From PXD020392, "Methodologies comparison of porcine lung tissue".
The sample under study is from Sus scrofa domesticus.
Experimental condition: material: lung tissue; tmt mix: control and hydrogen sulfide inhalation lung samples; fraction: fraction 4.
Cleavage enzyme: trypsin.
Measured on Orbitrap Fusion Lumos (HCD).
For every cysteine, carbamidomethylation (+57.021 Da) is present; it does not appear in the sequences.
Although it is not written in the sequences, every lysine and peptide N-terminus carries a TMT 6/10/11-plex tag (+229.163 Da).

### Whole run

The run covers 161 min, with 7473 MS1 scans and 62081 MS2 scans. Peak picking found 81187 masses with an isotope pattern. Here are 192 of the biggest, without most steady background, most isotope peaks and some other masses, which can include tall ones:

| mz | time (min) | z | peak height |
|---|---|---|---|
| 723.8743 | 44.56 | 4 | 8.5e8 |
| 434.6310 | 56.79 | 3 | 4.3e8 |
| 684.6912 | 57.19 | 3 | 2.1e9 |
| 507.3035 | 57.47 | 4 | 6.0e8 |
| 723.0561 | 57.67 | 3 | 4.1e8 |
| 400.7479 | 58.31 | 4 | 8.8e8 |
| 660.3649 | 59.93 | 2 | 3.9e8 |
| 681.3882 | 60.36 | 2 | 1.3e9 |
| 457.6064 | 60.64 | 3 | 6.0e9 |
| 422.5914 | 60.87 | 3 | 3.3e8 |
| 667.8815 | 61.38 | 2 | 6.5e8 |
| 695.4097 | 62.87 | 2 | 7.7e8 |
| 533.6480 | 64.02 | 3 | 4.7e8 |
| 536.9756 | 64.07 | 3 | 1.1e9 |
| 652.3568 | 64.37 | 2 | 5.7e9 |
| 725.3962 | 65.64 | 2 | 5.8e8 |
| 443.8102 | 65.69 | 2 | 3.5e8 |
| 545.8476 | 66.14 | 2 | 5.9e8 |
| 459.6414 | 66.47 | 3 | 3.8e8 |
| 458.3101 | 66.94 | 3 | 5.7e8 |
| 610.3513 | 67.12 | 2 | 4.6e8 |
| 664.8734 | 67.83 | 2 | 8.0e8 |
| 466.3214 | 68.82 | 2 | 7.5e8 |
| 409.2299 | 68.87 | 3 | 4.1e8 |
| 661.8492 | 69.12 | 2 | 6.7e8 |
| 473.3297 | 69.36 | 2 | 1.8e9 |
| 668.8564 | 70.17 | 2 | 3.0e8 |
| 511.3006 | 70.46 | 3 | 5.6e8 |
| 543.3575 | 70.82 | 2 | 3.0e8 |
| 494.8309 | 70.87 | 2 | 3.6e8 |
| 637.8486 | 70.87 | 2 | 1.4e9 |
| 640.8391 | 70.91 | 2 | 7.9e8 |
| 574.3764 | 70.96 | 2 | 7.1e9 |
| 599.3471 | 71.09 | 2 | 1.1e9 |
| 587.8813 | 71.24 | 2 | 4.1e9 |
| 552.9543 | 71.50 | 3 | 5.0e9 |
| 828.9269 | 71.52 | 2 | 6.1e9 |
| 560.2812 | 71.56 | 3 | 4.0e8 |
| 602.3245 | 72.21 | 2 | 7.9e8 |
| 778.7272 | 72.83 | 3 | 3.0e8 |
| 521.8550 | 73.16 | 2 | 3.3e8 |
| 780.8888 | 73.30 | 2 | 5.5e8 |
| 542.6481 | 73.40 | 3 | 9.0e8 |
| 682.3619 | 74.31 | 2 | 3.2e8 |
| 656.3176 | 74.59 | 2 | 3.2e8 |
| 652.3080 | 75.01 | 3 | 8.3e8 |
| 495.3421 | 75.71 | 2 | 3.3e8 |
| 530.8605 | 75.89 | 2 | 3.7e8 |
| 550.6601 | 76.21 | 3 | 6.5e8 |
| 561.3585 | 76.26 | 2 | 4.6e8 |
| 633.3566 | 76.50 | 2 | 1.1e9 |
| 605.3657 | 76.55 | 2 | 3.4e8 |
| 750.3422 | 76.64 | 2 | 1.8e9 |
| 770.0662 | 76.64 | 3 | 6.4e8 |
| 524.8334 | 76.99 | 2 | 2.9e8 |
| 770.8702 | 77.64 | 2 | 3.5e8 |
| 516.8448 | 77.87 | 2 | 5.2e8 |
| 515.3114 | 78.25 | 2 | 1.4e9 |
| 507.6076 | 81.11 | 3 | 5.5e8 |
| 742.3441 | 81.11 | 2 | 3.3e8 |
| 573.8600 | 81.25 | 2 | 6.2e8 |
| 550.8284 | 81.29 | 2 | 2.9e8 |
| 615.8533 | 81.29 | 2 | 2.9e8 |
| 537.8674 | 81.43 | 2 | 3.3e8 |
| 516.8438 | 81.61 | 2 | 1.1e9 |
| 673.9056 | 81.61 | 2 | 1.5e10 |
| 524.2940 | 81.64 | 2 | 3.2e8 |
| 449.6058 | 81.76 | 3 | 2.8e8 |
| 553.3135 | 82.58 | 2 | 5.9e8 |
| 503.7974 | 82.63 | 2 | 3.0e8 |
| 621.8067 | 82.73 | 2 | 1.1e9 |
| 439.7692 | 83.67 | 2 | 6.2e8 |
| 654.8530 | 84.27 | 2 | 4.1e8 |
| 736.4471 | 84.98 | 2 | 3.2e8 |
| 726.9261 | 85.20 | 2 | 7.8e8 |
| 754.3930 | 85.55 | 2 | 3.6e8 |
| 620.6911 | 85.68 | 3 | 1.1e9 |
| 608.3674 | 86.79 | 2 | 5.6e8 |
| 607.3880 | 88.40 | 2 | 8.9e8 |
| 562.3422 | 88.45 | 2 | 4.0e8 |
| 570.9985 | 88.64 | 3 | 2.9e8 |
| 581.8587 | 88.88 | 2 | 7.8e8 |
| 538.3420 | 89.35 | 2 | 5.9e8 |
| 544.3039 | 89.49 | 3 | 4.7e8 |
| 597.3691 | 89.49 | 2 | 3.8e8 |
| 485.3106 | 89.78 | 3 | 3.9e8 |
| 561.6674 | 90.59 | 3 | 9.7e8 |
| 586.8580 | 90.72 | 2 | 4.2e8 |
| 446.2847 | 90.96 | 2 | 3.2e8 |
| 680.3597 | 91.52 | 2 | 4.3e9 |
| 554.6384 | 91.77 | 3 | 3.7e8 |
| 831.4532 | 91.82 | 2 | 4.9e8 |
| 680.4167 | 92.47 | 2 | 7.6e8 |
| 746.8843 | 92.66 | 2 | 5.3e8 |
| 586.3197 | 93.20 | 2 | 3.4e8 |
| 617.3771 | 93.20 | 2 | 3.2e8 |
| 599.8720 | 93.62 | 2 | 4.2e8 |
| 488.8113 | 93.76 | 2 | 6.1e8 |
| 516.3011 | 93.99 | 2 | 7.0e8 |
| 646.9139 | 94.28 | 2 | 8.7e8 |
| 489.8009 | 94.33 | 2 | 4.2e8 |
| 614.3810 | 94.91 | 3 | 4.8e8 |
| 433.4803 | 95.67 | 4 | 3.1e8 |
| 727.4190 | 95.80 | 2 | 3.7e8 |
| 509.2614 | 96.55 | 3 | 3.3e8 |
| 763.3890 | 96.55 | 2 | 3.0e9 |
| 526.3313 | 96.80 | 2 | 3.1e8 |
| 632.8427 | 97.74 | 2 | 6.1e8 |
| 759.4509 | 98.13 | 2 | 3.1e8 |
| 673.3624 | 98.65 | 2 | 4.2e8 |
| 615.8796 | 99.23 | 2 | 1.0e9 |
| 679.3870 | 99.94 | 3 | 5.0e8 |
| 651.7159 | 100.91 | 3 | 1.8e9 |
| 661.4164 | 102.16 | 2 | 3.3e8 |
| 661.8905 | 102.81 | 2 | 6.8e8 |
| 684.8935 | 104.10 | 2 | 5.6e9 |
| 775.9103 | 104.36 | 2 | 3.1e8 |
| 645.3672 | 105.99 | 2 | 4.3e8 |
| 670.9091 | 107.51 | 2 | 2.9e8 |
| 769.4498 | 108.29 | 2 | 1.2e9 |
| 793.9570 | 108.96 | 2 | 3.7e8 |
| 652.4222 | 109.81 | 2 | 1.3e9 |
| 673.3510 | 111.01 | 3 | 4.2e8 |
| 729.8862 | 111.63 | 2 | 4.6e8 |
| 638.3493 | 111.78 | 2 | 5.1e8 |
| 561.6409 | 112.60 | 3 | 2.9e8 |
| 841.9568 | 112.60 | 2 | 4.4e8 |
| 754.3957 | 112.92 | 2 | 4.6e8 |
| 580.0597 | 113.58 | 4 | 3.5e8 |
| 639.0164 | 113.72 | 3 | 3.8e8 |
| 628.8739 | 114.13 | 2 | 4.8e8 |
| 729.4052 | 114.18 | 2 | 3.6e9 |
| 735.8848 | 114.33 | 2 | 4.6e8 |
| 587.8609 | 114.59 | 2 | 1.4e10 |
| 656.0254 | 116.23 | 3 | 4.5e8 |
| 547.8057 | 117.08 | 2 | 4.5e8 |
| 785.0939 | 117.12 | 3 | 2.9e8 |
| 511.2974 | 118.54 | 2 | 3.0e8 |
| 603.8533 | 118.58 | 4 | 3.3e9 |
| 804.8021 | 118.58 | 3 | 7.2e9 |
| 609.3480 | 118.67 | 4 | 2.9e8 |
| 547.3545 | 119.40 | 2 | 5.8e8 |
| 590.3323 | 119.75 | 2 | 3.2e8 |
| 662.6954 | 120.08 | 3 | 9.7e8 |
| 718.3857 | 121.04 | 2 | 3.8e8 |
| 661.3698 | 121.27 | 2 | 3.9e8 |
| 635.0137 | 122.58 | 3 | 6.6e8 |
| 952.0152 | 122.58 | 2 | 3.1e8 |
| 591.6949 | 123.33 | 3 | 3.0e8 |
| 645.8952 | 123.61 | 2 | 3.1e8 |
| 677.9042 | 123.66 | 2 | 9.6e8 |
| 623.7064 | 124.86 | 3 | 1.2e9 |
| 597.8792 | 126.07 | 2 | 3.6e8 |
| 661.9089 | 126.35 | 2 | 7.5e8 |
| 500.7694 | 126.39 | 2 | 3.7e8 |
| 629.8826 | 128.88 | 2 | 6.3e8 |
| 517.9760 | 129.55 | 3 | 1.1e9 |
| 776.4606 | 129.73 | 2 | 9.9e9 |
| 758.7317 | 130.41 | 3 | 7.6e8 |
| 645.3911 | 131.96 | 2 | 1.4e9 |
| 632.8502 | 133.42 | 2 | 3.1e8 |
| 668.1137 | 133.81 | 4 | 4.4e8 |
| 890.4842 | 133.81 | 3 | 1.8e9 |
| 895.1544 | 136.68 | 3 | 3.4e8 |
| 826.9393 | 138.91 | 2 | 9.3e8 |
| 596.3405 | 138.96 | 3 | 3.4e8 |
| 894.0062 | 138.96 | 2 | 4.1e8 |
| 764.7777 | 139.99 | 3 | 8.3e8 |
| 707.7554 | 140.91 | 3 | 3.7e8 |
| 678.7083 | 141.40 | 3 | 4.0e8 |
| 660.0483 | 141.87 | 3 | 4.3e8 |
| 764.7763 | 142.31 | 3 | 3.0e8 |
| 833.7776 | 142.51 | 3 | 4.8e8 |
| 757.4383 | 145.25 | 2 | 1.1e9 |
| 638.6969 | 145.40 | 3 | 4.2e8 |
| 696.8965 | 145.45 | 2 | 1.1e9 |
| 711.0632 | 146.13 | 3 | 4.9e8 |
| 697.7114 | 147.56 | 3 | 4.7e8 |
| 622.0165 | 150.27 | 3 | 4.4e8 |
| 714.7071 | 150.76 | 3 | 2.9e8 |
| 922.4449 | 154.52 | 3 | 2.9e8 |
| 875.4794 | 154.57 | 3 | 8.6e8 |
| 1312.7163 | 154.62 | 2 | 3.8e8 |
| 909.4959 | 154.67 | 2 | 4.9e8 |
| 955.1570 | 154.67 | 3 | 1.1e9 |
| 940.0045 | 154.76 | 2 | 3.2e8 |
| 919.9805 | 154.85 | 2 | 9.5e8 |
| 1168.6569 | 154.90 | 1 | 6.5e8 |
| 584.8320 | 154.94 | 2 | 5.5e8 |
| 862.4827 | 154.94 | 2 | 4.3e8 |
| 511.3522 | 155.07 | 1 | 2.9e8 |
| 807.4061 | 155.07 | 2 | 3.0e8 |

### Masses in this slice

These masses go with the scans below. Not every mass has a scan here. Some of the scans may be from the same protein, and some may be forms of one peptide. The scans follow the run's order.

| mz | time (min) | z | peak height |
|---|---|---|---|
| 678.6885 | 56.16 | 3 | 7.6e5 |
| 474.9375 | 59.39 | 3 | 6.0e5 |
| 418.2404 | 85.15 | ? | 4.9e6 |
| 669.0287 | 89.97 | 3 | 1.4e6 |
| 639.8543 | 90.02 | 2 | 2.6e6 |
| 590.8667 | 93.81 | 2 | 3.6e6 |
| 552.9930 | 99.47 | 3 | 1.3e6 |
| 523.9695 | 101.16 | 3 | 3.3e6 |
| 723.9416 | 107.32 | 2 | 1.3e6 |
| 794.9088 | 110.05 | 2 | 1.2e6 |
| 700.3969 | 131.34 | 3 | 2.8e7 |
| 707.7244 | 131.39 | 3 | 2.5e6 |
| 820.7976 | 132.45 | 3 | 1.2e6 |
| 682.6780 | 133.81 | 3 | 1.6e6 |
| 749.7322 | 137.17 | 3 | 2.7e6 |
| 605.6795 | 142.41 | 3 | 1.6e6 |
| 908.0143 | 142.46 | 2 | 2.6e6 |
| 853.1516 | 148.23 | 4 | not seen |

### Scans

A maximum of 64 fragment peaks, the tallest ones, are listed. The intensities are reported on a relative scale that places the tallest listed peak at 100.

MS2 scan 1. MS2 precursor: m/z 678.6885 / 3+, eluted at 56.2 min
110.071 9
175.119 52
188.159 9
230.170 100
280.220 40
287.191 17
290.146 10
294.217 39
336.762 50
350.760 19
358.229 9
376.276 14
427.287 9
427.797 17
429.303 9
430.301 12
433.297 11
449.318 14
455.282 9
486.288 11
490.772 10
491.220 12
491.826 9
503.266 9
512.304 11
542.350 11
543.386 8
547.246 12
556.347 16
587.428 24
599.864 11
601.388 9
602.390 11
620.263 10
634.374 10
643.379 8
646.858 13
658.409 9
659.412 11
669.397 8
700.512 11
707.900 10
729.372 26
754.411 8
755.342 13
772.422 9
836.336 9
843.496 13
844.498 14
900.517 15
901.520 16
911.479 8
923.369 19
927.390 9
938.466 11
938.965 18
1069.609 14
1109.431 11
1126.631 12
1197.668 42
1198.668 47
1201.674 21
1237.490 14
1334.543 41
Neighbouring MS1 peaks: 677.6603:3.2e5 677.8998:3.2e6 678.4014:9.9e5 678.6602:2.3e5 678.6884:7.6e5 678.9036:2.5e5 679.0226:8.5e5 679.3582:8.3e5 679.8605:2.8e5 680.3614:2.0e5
Fragment assignments: cleaved tag (230.17), y1 (175.12), y13 (1334.54), b1^2 (294.22), b1 (587.43), y8 (923.37), b2^2 (350.76), b4^2 (427.80), b7^2 (556.35), y12 (1237.49), y4 (491.22), b2 (700.51), y10 (1109.43), b8^2 (599.86), b10^2 (707.90), b9-18^2 (634.37), y2 (290.15), y5 (620.26), y7 (836.34), b6^2 (491.83), b11^2 (772.42), b9^2 (643.38)
Candidate: KIPGAGESSEENSDR
How sure: secure, 99%
Likely co-fragmented peptide: GPAGPSGPAGK, charge 2, m/z 677.40; its peaks: y1 (376.28), y2 (433.30), b3 (455.28), b4 (512.30), y4 (601.39), y5 (658.41)

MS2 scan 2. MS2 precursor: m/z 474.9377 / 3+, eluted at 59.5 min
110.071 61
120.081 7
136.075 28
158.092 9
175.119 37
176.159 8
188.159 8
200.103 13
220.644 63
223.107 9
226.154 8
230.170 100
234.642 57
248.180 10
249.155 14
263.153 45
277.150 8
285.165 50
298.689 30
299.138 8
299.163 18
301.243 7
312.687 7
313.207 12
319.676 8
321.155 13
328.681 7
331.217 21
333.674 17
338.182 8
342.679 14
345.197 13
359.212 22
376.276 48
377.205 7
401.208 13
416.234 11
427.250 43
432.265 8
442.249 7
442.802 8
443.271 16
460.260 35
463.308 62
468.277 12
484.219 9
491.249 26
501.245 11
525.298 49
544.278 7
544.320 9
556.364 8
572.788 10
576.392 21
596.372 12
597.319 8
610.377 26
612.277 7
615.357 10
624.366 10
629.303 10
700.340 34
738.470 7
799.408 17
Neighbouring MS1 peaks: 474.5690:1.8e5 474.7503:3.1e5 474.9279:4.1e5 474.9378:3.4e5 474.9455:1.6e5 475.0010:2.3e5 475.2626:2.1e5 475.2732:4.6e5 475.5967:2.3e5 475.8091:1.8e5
Fragment assignments: cleaved tag (230.17), y2 (463.31), Imm-H (110.07), y1 (376.28), b2 (460.26), Imm-Y (136.08), b1 (359.21), a1 (331.22), y3 (576.39), b3^2 (299.16), b4-18^2 (333.67), b4^2 (342.68), int. HSYL (501.25), a2 (432.27), b3 (597.32), b2-18 (442.25)
Candidate: ETHSYLSK
How sure: probable, 90%

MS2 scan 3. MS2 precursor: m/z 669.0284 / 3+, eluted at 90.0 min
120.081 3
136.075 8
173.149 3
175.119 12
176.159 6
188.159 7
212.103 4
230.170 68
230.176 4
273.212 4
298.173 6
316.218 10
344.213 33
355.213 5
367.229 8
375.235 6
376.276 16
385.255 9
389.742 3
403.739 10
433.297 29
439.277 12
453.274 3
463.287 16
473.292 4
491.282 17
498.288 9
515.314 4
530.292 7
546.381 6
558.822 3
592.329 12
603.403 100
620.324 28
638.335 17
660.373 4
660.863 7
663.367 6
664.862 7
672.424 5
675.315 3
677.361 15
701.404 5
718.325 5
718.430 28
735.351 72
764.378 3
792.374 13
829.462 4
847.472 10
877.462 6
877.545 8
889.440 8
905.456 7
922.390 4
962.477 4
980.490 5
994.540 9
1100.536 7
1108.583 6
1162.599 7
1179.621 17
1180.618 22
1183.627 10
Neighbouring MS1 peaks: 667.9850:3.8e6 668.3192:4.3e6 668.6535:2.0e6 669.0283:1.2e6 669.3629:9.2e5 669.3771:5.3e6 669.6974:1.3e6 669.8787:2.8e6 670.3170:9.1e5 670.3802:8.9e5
Fragment assignments: cleaved tag (230.17), y5 (677.36), y1 (175.12), b5^2 (403.74), y3 (385.26), b2-17 (498.29), y7 (889.44), Imm-Y (136.08), b10^2 (664.86), y9 (1100.54), b3-17^2 (298.17), b4^2 (355.21), b2 (515.31), b6^2 (453.27), b8^2 (558.82)
Candidate: ERPPPVPNPDYEPIR
How sure: probable, 90%

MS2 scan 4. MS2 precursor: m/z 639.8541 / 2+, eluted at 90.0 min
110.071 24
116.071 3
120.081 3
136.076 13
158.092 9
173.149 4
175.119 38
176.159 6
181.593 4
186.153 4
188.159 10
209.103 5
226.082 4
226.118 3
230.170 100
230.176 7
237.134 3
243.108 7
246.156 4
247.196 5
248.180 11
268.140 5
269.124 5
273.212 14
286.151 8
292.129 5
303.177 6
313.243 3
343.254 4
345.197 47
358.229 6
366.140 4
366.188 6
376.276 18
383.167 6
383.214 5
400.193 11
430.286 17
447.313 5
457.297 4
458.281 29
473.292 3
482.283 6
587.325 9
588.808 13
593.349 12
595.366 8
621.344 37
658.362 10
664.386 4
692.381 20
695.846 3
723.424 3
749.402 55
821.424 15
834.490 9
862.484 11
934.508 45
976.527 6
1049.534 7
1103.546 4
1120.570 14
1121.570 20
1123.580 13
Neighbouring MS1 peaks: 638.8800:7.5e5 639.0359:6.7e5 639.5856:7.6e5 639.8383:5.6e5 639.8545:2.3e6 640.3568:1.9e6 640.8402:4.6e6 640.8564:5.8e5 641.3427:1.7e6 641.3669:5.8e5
Fragment assignments: cleaved tag (230.17), b5 (749.40), b1 (345.20), y8 (934.51), y1 (175.12), b3 (621.34), b2 (458.28), b4 (692.38), a2 (430.29), y7 (821.42), Imm-Y (136.08), a3 (593.35), b6 (862.48), y3-17 (400.19), y6 (658.36), y1-17 (158.09), a6 (834.49), y5 (587.33), y2-17 (286.15), int. NQ (243.11), y2 (303.18), b7 (976.53), int. YAG (292.13), a4 (664.39)
Candidate: DLYAGLNQR
How sure: secure, 99%

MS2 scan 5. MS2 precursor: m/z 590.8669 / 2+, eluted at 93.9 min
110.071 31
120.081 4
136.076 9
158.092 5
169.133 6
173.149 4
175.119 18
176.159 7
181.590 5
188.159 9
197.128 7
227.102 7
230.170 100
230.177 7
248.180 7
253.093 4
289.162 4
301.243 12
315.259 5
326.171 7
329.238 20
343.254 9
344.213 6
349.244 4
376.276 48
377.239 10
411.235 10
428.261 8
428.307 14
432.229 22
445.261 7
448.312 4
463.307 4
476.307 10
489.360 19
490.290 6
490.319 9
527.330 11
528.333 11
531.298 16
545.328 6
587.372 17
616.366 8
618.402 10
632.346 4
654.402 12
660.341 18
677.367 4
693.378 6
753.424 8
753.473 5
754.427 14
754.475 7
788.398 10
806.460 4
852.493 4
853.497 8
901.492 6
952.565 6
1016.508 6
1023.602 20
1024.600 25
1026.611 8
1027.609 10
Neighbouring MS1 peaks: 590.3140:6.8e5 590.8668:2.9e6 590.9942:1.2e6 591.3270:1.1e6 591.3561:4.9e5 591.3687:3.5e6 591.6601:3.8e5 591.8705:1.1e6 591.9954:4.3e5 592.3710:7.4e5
Fragment assignments: cleaved tag (230.17), b1 (329.24), y1 (175.12), b2 (428.31), a1 (301.24), b4 (654.40), y5 (527.33), y4-17 (411.24), y4 (428.26), y7 (753.42), y1-17 (158.09), b5 (753.47), y8 (852.49)
Candidate: VVPEVPVGR
How sure: secure, 99%
Likely co-fragmented peptide: SDVEQLDHEIK, charge 3, m/z 590.99; its peaks: y1 (376.28), b2 (432.23), y2 (489.36), b3 (531.30), y3 (618.40), b4 (660.34), b5 (788.40), b7 (1016.51)

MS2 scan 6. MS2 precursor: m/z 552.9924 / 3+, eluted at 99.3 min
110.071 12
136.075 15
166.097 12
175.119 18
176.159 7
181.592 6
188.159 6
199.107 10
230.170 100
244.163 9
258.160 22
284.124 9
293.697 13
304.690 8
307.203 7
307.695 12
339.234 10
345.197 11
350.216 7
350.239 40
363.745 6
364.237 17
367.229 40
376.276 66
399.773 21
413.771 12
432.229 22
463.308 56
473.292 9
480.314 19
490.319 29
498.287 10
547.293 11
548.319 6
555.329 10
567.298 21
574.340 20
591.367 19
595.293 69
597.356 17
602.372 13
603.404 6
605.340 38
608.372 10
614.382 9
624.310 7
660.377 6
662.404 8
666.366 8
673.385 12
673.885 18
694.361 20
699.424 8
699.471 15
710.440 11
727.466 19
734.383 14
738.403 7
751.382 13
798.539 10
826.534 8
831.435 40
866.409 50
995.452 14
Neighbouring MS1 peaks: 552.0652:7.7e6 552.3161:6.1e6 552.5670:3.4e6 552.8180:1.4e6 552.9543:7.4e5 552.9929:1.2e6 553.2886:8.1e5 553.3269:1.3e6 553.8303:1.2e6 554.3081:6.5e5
Fragment assignments: cleaved tag (230.17), y7 (831.44), y5 (605.34), b2^2 (258.16), b4 (727.47), y1 (175.12), b4^2 (364.24), b3-17 (597.36), Imm-Y (136.08), a4 (699.47), y6 (734.38), b3^2 (307.70), b5^2 (413.77), b4-17 (710.44), b8^2 (555.33), a5 (798.54), b2-17 (498.29), b3 (614.38), int. PEG (284.12), b5 (826.53), y4 (548.32)
Candidate: REVLVPEGPLYR
How sure: secure, 99%

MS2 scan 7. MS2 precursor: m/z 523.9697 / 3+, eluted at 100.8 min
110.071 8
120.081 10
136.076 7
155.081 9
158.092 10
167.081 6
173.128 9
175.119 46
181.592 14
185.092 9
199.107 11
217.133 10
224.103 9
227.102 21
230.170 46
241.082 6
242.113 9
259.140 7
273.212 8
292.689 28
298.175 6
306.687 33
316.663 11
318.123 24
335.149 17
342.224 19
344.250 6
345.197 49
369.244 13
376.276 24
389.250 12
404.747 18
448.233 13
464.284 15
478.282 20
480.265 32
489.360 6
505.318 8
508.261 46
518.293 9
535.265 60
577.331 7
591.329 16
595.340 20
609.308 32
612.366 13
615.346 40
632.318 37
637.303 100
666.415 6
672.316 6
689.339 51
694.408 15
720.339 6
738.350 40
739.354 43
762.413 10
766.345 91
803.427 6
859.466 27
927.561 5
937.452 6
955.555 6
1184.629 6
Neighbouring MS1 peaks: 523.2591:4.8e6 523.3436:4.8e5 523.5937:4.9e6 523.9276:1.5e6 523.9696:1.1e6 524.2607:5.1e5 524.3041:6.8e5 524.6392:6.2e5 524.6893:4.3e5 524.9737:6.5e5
Fragment assignments: cleaved tag (230.17), y1 (175.12), y5 (615.35), b3^2 (306.69), y7 (859.47), b3-17 (595.34), b6^2 (478.28), b5^2 (404.75), b8^2 (591.33), b4-17 (694.41), b3 (612.37), y3 (389.25), Imm-F (120.08), y1-17 (158.09), y6 (762.41), y4 (518.29), y2-17 (259.14), b3-17^2 (298.18), b6 (955.56), y10 (1184.63), a6 (927.56)
Candidate: RPEVPFPEITR
How sure: secure, 99%
Likely co-fragmented peptide: DYEEIGPSICR, charge 3, m/z 523.26; its peaks: y2 (335.15), y3 (448.23), b2 (508.26), y4 (535.27), y5 (632.32), b3 (637.30), y6 (689.34), b4 (766.35)

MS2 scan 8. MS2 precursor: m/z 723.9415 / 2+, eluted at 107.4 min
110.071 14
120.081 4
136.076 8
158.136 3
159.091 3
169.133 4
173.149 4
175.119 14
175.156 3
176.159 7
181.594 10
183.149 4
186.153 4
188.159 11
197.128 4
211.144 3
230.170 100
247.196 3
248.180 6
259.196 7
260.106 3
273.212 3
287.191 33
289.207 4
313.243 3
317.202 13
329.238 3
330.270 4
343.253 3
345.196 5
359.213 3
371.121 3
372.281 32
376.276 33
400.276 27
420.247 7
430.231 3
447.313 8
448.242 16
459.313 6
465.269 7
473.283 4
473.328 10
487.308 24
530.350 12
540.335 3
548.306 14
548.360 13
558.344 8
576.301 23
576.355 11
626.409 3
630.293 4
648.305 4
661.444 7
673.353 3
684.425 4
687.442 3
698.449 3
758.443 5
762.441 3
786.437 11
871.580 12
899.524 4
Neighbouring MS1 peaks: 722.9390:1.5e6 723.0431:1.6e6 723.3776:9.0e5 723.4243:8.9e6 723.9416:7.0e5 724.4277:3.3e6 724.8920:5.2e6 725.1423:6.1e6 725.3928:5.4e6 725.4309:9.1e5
Fragment assignments: cleaved tag (230.17), y1 (376.28), b3 (576.30), b2 (448.24), a3 (548.31), b1 (317.20), y3 (548.36), y6 (871.58), y3-18 (530.35), b5 (786.44), y2 (447.31), a2 (420.25), y4 (661.44), a5 (758.44), a1 (289.21), b6 (899.52), b2-18 (430.23), b4 (673.35)
Candidate: SMQPLLTAK
How sure: secure, 99%

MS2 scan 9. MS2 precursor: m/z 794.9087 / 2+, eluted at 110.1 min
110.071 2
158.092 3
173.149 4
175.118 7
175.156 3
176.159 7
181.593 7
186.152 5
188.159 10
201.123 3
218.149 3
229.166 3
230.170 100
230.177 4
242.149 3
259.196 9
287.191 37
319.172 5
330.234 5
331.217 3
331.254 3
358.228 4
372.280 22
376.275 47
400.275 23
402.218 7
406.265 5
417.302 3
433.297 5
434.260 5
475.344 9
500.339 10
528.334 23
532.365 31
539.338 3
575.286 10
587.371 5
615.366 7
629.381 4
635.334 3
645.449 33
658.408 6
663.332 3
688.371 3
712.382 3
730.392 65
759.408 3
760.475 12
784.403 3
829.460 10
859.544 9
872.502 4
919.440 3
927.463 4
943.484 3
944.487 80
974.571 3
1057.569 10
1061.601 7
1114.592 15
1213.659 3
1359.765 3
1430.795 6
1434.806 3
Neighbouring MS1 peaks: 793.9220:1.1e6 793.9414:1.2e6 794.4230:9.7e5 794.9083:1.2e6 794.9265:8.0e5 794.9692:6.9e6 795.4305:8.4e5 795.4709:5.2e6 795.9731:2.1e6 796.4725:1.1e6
Fragment assignments: cleaved tag (230.17), y1 (376.28), b3 (575.29), b6 (919.44), b1 (331.22), b4 (688.37), b5 (759.41), y2 (539.34)
Candidate: TEDLACMYK
How sure: probable, 90%
Likely co-fragmented peptide: GLQSDVDIGVK, charge 2, m/z 794.97; its peaks: b2 (400.28), y2 (475.34), b3 (528.33), y3 (532.37), b4 (615.37), y4 (645.45), b5 (730.39), y5 (760.48), b6 (829.46), y6 (859.54), b7 (944.49), y7 (974.57), b8 (1057.57), y8 (1061.60), b9 (1114.59), b10 (1213.66)

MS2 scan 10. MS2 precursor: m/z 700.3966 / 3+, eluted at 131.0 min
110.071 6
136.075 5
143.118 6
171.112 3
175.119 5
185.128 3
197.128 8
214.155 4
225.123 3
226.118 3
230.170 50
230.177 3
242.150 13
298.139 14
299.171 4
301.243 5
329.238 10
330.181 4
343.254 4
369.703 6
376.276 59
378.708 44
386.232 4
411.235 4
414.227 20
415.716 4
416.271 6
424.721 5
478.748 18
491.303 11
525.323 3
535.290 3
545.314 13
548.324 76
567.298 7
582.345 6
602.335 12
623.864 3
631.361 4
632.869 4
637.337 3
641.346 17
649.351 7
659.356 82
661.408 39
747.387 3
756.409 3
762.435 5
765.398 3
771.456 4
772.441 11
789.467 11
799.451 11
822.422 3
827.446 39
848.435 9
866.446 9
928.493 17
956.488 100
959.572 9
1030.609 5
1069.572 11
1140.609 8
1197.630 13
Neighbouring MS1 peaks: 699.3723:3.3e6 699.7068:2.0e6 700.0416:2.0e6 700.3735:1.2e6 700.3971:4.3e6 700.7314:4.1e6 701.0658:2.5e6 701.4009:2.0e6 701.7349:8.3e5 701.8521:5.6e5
Fragment assignments: b8 (956.49), b5 (659.36), y3 (548.32), y1 (376.28), cleaved tag (230.17), b7 (827.45), y4 (661.41), b5-18 (641.35), a8 (928.49), int. PAE (298.14), int. LQ (242.15), b3 (545.31), b11 (1197.63), b4 (602.34), y5 (789.47), y2 (491.30), a7 (799.45), b9 (1069.57), y5-17 (772.44), b1 (329.24), y7 (959.57), b10 (1140.61), int. GL-28 (143.12), b2 (416.27), a1 (301.24), y8 (1030.61), int. GLQ (299.17), y5-18^2 (386.23), y5-18 (771.46), int. LQ-28 (214.16), a5 (631.36), b6 (756.41), int. GL (171.11), int. GPA (226.12), int. IA (185.13)
Candidate: VSEGGPAEIAGLQIGDK
How sure: secure, 99%

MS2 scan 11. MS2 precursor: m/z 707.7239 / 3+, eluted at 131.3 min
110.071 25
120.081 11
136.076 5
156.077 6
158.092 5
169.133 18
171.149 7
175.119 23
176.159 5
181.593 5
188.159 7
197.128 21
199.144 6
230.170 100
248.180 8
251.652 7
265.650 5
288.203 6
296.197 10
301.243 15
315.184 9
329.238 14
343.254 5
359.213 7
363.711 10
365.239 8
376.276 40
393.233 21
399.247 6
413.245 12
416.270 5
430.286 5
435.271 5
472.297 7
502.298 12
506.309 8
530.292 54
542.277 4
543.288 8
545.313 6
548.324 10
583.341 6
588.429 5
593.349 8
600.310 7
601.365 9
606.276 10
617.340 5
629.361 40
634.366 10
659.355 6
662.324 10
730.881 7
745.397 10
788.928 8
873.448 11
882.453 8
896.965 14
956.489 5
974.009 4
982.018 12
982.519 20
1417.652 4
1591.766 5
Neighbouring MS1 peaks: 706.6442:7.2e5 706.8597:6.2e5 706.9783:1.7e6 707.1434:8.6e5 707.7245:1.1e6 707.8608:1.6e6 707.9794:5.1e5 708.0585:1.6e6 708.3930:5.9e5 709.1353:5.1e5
Fragment assignments: nothing assigned
Candidate: unassigned

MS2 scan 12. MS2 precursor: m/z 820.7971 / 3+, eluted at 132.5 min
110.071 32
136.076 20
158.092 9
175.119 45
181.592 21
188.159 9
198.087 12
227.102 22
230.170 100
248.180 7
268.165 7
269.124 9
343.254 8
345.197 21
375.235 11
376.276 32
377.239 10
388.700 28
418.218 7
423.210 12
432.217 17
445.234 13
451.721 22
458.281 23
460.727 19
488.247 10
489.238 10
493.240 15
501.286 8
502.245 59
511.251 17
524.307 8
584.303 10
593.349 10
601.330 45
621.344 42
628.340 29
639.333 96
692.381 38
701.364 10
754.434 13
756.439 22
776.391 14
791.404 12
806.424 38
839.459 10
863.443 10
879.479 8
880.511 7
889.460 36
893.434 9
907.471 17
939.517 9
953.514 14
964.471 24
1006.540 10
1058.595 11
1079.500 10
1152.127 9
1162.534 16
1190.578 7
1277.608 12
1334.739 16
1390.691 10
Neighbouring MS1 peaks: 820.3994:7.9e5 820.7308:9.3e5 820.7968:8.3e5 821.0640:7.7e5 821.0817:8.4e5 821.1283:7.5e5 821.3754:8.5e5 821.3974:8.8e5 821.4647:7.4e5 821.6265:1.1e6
Fragment assignments: cleaved tag (230.17), y1 (175.12), b1 (345.20), y14 (1334.74), b18^2 (953.51), y22^2 (1058.60), b16^2 (839.46), b5 (701.36), y1-17 (158.09), b3 (501.29), y18^2 (880.51)
Candidate: DGVAELGVRPGGGPVSVELLGPR
How sure: probable, 90%
Likely co-fragmented peptide: FFDHSGTLVM[Oxidation]DAYEPEISR, charge 3, m/z 820.40; its peaks: y3 (375.24), b2 (524.31), y5 (601.33), b3 (639.33), b4 (776.39), y7 (893.43), y8 (964.47), y9 (1079.50)

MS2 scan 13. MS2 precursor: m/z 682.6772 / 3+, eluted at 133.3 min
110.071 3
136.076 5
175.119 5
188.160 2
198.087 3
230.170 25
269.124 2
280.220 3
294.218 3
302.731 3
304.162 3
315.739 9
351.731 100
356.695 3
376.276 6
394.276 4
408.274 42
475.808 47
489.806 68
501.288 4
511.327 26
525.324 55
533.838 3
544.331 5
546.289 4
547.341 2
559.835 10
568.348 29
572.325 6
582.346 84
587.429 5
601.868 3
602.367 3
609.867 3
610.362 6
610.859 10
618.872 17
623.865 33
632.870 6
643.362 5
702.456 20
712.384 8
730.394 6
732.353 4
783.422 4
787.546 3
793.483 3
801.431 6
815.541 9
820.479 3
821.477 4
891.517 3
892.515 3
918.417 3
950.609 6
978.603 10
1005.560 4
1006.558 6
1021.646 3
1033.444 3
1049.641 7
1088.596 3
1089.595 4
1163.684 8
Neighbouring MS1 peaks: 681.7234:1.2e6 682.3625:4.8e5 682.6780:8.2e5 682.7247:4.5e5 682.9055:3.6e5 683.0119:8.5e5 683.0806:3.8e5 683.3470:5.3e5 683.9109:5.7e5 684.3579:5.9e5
Fragment assignments: cleaved tag (230.17), b6-18 (712.38), b4 (572.33), b6 (730.39), b7 (801.43), y1 (175.12), a4 (544.33), b5 (643.36), y6 (732.35), y4 (546.29), b3 (501.29), b7-18 (783.42), y9 (1033.44), y2 (304.16), y8 (918.42)
Candidate: AEAAASALVDADADLEER
How sure: probable, 90%

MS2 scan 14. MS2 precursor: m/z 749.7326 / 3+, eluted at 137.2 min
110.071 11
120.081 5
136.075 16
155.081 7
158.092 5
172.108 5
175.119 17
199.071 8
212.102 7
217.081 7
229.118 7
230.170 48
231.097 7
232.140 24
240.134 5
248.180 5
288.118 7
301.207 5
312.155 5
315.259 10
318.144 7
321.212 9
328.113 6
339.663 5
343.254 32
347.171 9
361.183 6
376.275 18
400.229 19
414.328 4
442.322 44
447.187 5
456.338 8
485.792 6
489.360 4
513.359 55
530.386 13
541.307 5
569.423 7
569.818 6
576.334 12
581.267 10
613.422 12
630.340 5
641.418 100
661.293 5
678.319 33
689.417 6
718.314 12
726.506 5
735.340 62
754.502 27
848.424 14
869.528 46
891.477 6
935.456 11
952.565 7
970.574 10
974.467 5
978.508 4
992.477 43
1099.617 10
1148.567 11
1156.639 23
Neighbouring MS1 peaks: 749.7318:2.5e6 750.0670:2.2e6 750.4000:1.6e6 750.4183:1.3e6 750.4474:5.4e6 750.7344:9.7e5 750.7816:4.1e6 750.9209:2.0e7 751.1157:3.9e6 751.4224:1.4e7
Fragment assignments: b4 (641.42), y7 (735.34), b3 (513.36), cleaved tag (230.17), b6 (869.53), b2 (442.32), y10 (992.48), y6 (678.32), b1 (343.25), b5 (754.50), y2 (232.14), b9 (1156.64), y1 (175.12), Imm-Y (136.08), y8 (848.42), y7-17 (718.31), a4 (613.42), y12 (1148.57), y9 (935.46), b8 (1099.62), y5 (581.27), a1 (315.26), b7 (970.57), int. DT-18 (199.07), int. DT (217.08), b7-18 (952.57), int. PGY (318.14), int. TE (231.10), int. GPG (212.10), int. GP (155.08), int. LD (229.12), int. TEG (288.12), y3 (361.18), y1-17 (158.09), y6^2 (339.66), y6-17 (661.29), int. PGYE (447.19), y10-18 (974.47), a5 (726.51), a2 (414.33)
Candidate: LVAQLDTEGVGSLGPGYEGR
How sure: secure, 99%

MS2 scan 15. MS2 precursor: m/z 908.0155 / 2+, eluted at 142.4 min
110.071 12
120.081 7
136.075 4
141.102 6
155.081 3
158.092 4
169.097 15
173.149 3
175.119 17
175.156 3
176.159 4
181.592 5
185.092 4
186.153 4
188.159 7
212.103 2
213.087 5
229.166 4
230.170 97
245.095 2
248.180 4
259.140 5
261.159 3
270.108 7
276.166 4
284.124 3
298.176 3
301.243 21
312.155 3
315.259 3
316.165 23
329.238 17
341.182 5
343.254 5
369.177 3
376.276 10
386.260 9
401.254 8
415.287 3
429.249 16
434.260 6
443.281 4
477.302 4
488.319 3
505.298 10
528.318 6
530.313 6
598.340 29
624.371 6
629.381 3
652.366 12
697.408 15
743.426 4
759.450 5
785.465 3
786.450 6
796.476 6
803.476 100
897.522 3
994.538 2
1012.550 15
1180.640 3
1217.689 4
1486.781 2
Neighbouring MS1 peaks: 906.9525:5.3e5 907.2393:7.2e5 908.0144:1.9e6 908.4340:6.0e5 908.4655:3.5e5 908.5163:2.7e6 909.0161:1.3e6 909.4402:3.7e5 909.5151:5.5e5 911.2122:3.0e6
Fragment assignments: y7 (803.48), cleaved tag (230.17), b4 (598.34), int. PAF (316.17), a1 (301.24), b1 (329.24), y1 (175.12), int. PAFL (429.25), b8 (1012.55), b5 (697.41), int. PA (169.10), b2 (386.26), Imm-F (120.08), int. GPD (270.11), int. PAFLV (528.32), b6 (796.48), int. PA-28 (141.10), y7-17 (786.45), y2-17 (259.14), int. PD (213.09), y2 (276.17), y1-17 (158.09), y11 (1217.69), int. PD-28 (185.09), int. GPDV (369.18), y4 (488.32), int. FL (261.16), b7 (897.52), int. DPA (284.12), b10 (1180.64), y7-18 (785.47), int. GP (155.08), int. PDV (312.16), y14 (1486.78), b8-18 (994.54)
Candidate: VGPDVVTDPAFLVTR
How sure: secure, 99%

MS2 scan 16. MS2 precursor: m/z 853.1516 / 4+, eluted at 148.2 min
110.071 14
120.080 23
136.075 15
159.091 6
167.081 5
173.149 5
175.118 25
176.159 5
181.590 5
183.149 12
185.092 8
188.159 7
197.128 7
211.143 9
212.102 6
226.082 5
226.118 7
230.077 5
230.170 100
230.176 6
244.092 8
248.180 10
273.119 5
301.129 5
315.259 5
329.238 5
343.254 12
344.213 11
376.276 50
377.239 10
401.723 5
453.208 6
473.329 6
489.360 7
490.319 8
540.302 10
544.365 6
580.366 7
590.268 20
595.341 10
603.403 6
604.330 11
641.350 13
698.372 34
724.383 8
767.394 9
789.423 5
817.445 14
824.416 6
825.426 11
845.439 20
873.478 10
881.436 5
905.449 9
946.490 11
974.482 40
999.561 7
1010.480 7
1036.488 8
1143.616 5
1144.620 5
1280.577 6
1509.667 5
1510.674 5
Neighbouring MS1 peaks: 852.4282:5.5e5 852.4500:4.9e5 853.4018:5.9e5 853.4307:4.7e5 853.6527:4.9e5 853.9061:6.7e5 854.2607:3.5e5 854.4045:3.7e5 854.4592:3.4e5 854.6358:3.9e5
Fragment assignments: cleaved tag (230.17), b6 (974.48), b4 (698.37), y1 (175.12), Imm-F (120.08), b5 (845.44), y4 (590.27), Imm-Y (136.08), a5 (817.45), Imm-H (110.07), b3 (641.35), a6 (946.49), b2 (540.30), b1 (377.24), y7 (905.45), y8 (1036.49), y3 (453.21), y2-17 (273.12), y12 M+1 (1510.67), y12 (1509.67)
Candidate: FYTGFEINDQTGNALTENEMTTIHYDR
How sure: probable, 90%

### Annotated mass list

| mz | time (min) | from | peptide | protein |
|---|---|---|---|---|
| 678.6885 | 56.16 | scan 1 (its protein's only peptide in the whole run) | KIPGAGESSEENSDR | SNX29 (rests on one peptide) |
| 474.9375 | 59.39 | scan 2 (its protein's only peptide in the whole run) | ETHSYLSK | RASSF3 (rests on one peptide) |
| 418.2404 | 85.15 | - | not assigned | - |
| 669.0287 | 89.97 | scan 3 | ERPPPVPNPDYEPIR | CD3e |
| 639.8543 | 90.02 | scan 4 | DLYAGLNQR | CD3e |
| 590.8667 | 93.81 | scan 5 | VVPEVPVGR | IGSF8 |
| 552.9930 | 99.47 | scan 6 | REVLVPEGPLYR | IGSF8 |
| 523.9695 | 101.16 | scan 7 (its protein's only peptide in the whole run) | RPEVPFPEITR | HMG20A (rests on one peptide) |
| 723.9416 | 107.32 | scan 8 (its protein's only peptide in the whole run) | SMQPLLTAK | ST3GAL1 (rests on one peptide) |
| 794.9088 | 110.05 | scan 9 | TEDLACMYK | CUL3 |
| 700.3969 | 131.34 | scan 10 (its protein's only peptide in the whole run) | VSEGGPAEIAGLQIGDK | Tax1-binding protein 3 (A0A8D1F938) (rests on one peptide) |
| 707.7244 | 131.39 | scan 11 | not assigned | - |
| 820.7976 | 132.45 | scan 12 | DGVAELGVRPGGGPVSVELLGPR | IGSF8 |
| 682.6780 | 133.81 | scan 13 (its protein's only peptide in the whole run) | AEAAASALVDADADLEER | Charged multivesicular body protein 2A (A0A4X1W957) (rests on one peptide) |
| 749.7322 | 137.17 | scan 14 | LVAQLDTEGVGSLGPGYEGR | IGSF8 |
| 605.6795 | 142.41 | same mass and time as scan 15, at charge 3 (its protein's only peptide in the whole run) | VGPDVVTDPAFLVTR | IMP3 (rests on one peptide) |
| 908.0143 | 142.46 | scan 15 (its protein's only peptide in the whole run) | VGPDVVTDPAFLVTR | IMP3 (rests on one peptide) |
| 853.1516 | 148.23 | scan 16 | FYTGFEINDQTGNALTENEMTTIHYDR | RNA helicase aquarius (A0A8D0Q7V2) |

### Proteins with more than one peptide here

- Scans 3 and 4: 2 peptides of T-cell surface glycoprotein CD3 epsilon chain (CD3e, B3VMR1). These scans cover residues 167-181 and 186-194 of its 196 residues.
- Scans 5, 6, 12 and 14: 4 peptides of Immunoglobulin superfamily member 8 (IGSF8, A0A4X1VTI3). These scans cover residues 142-153, 319-327, 472-491 and 617-639 of its 727 residues.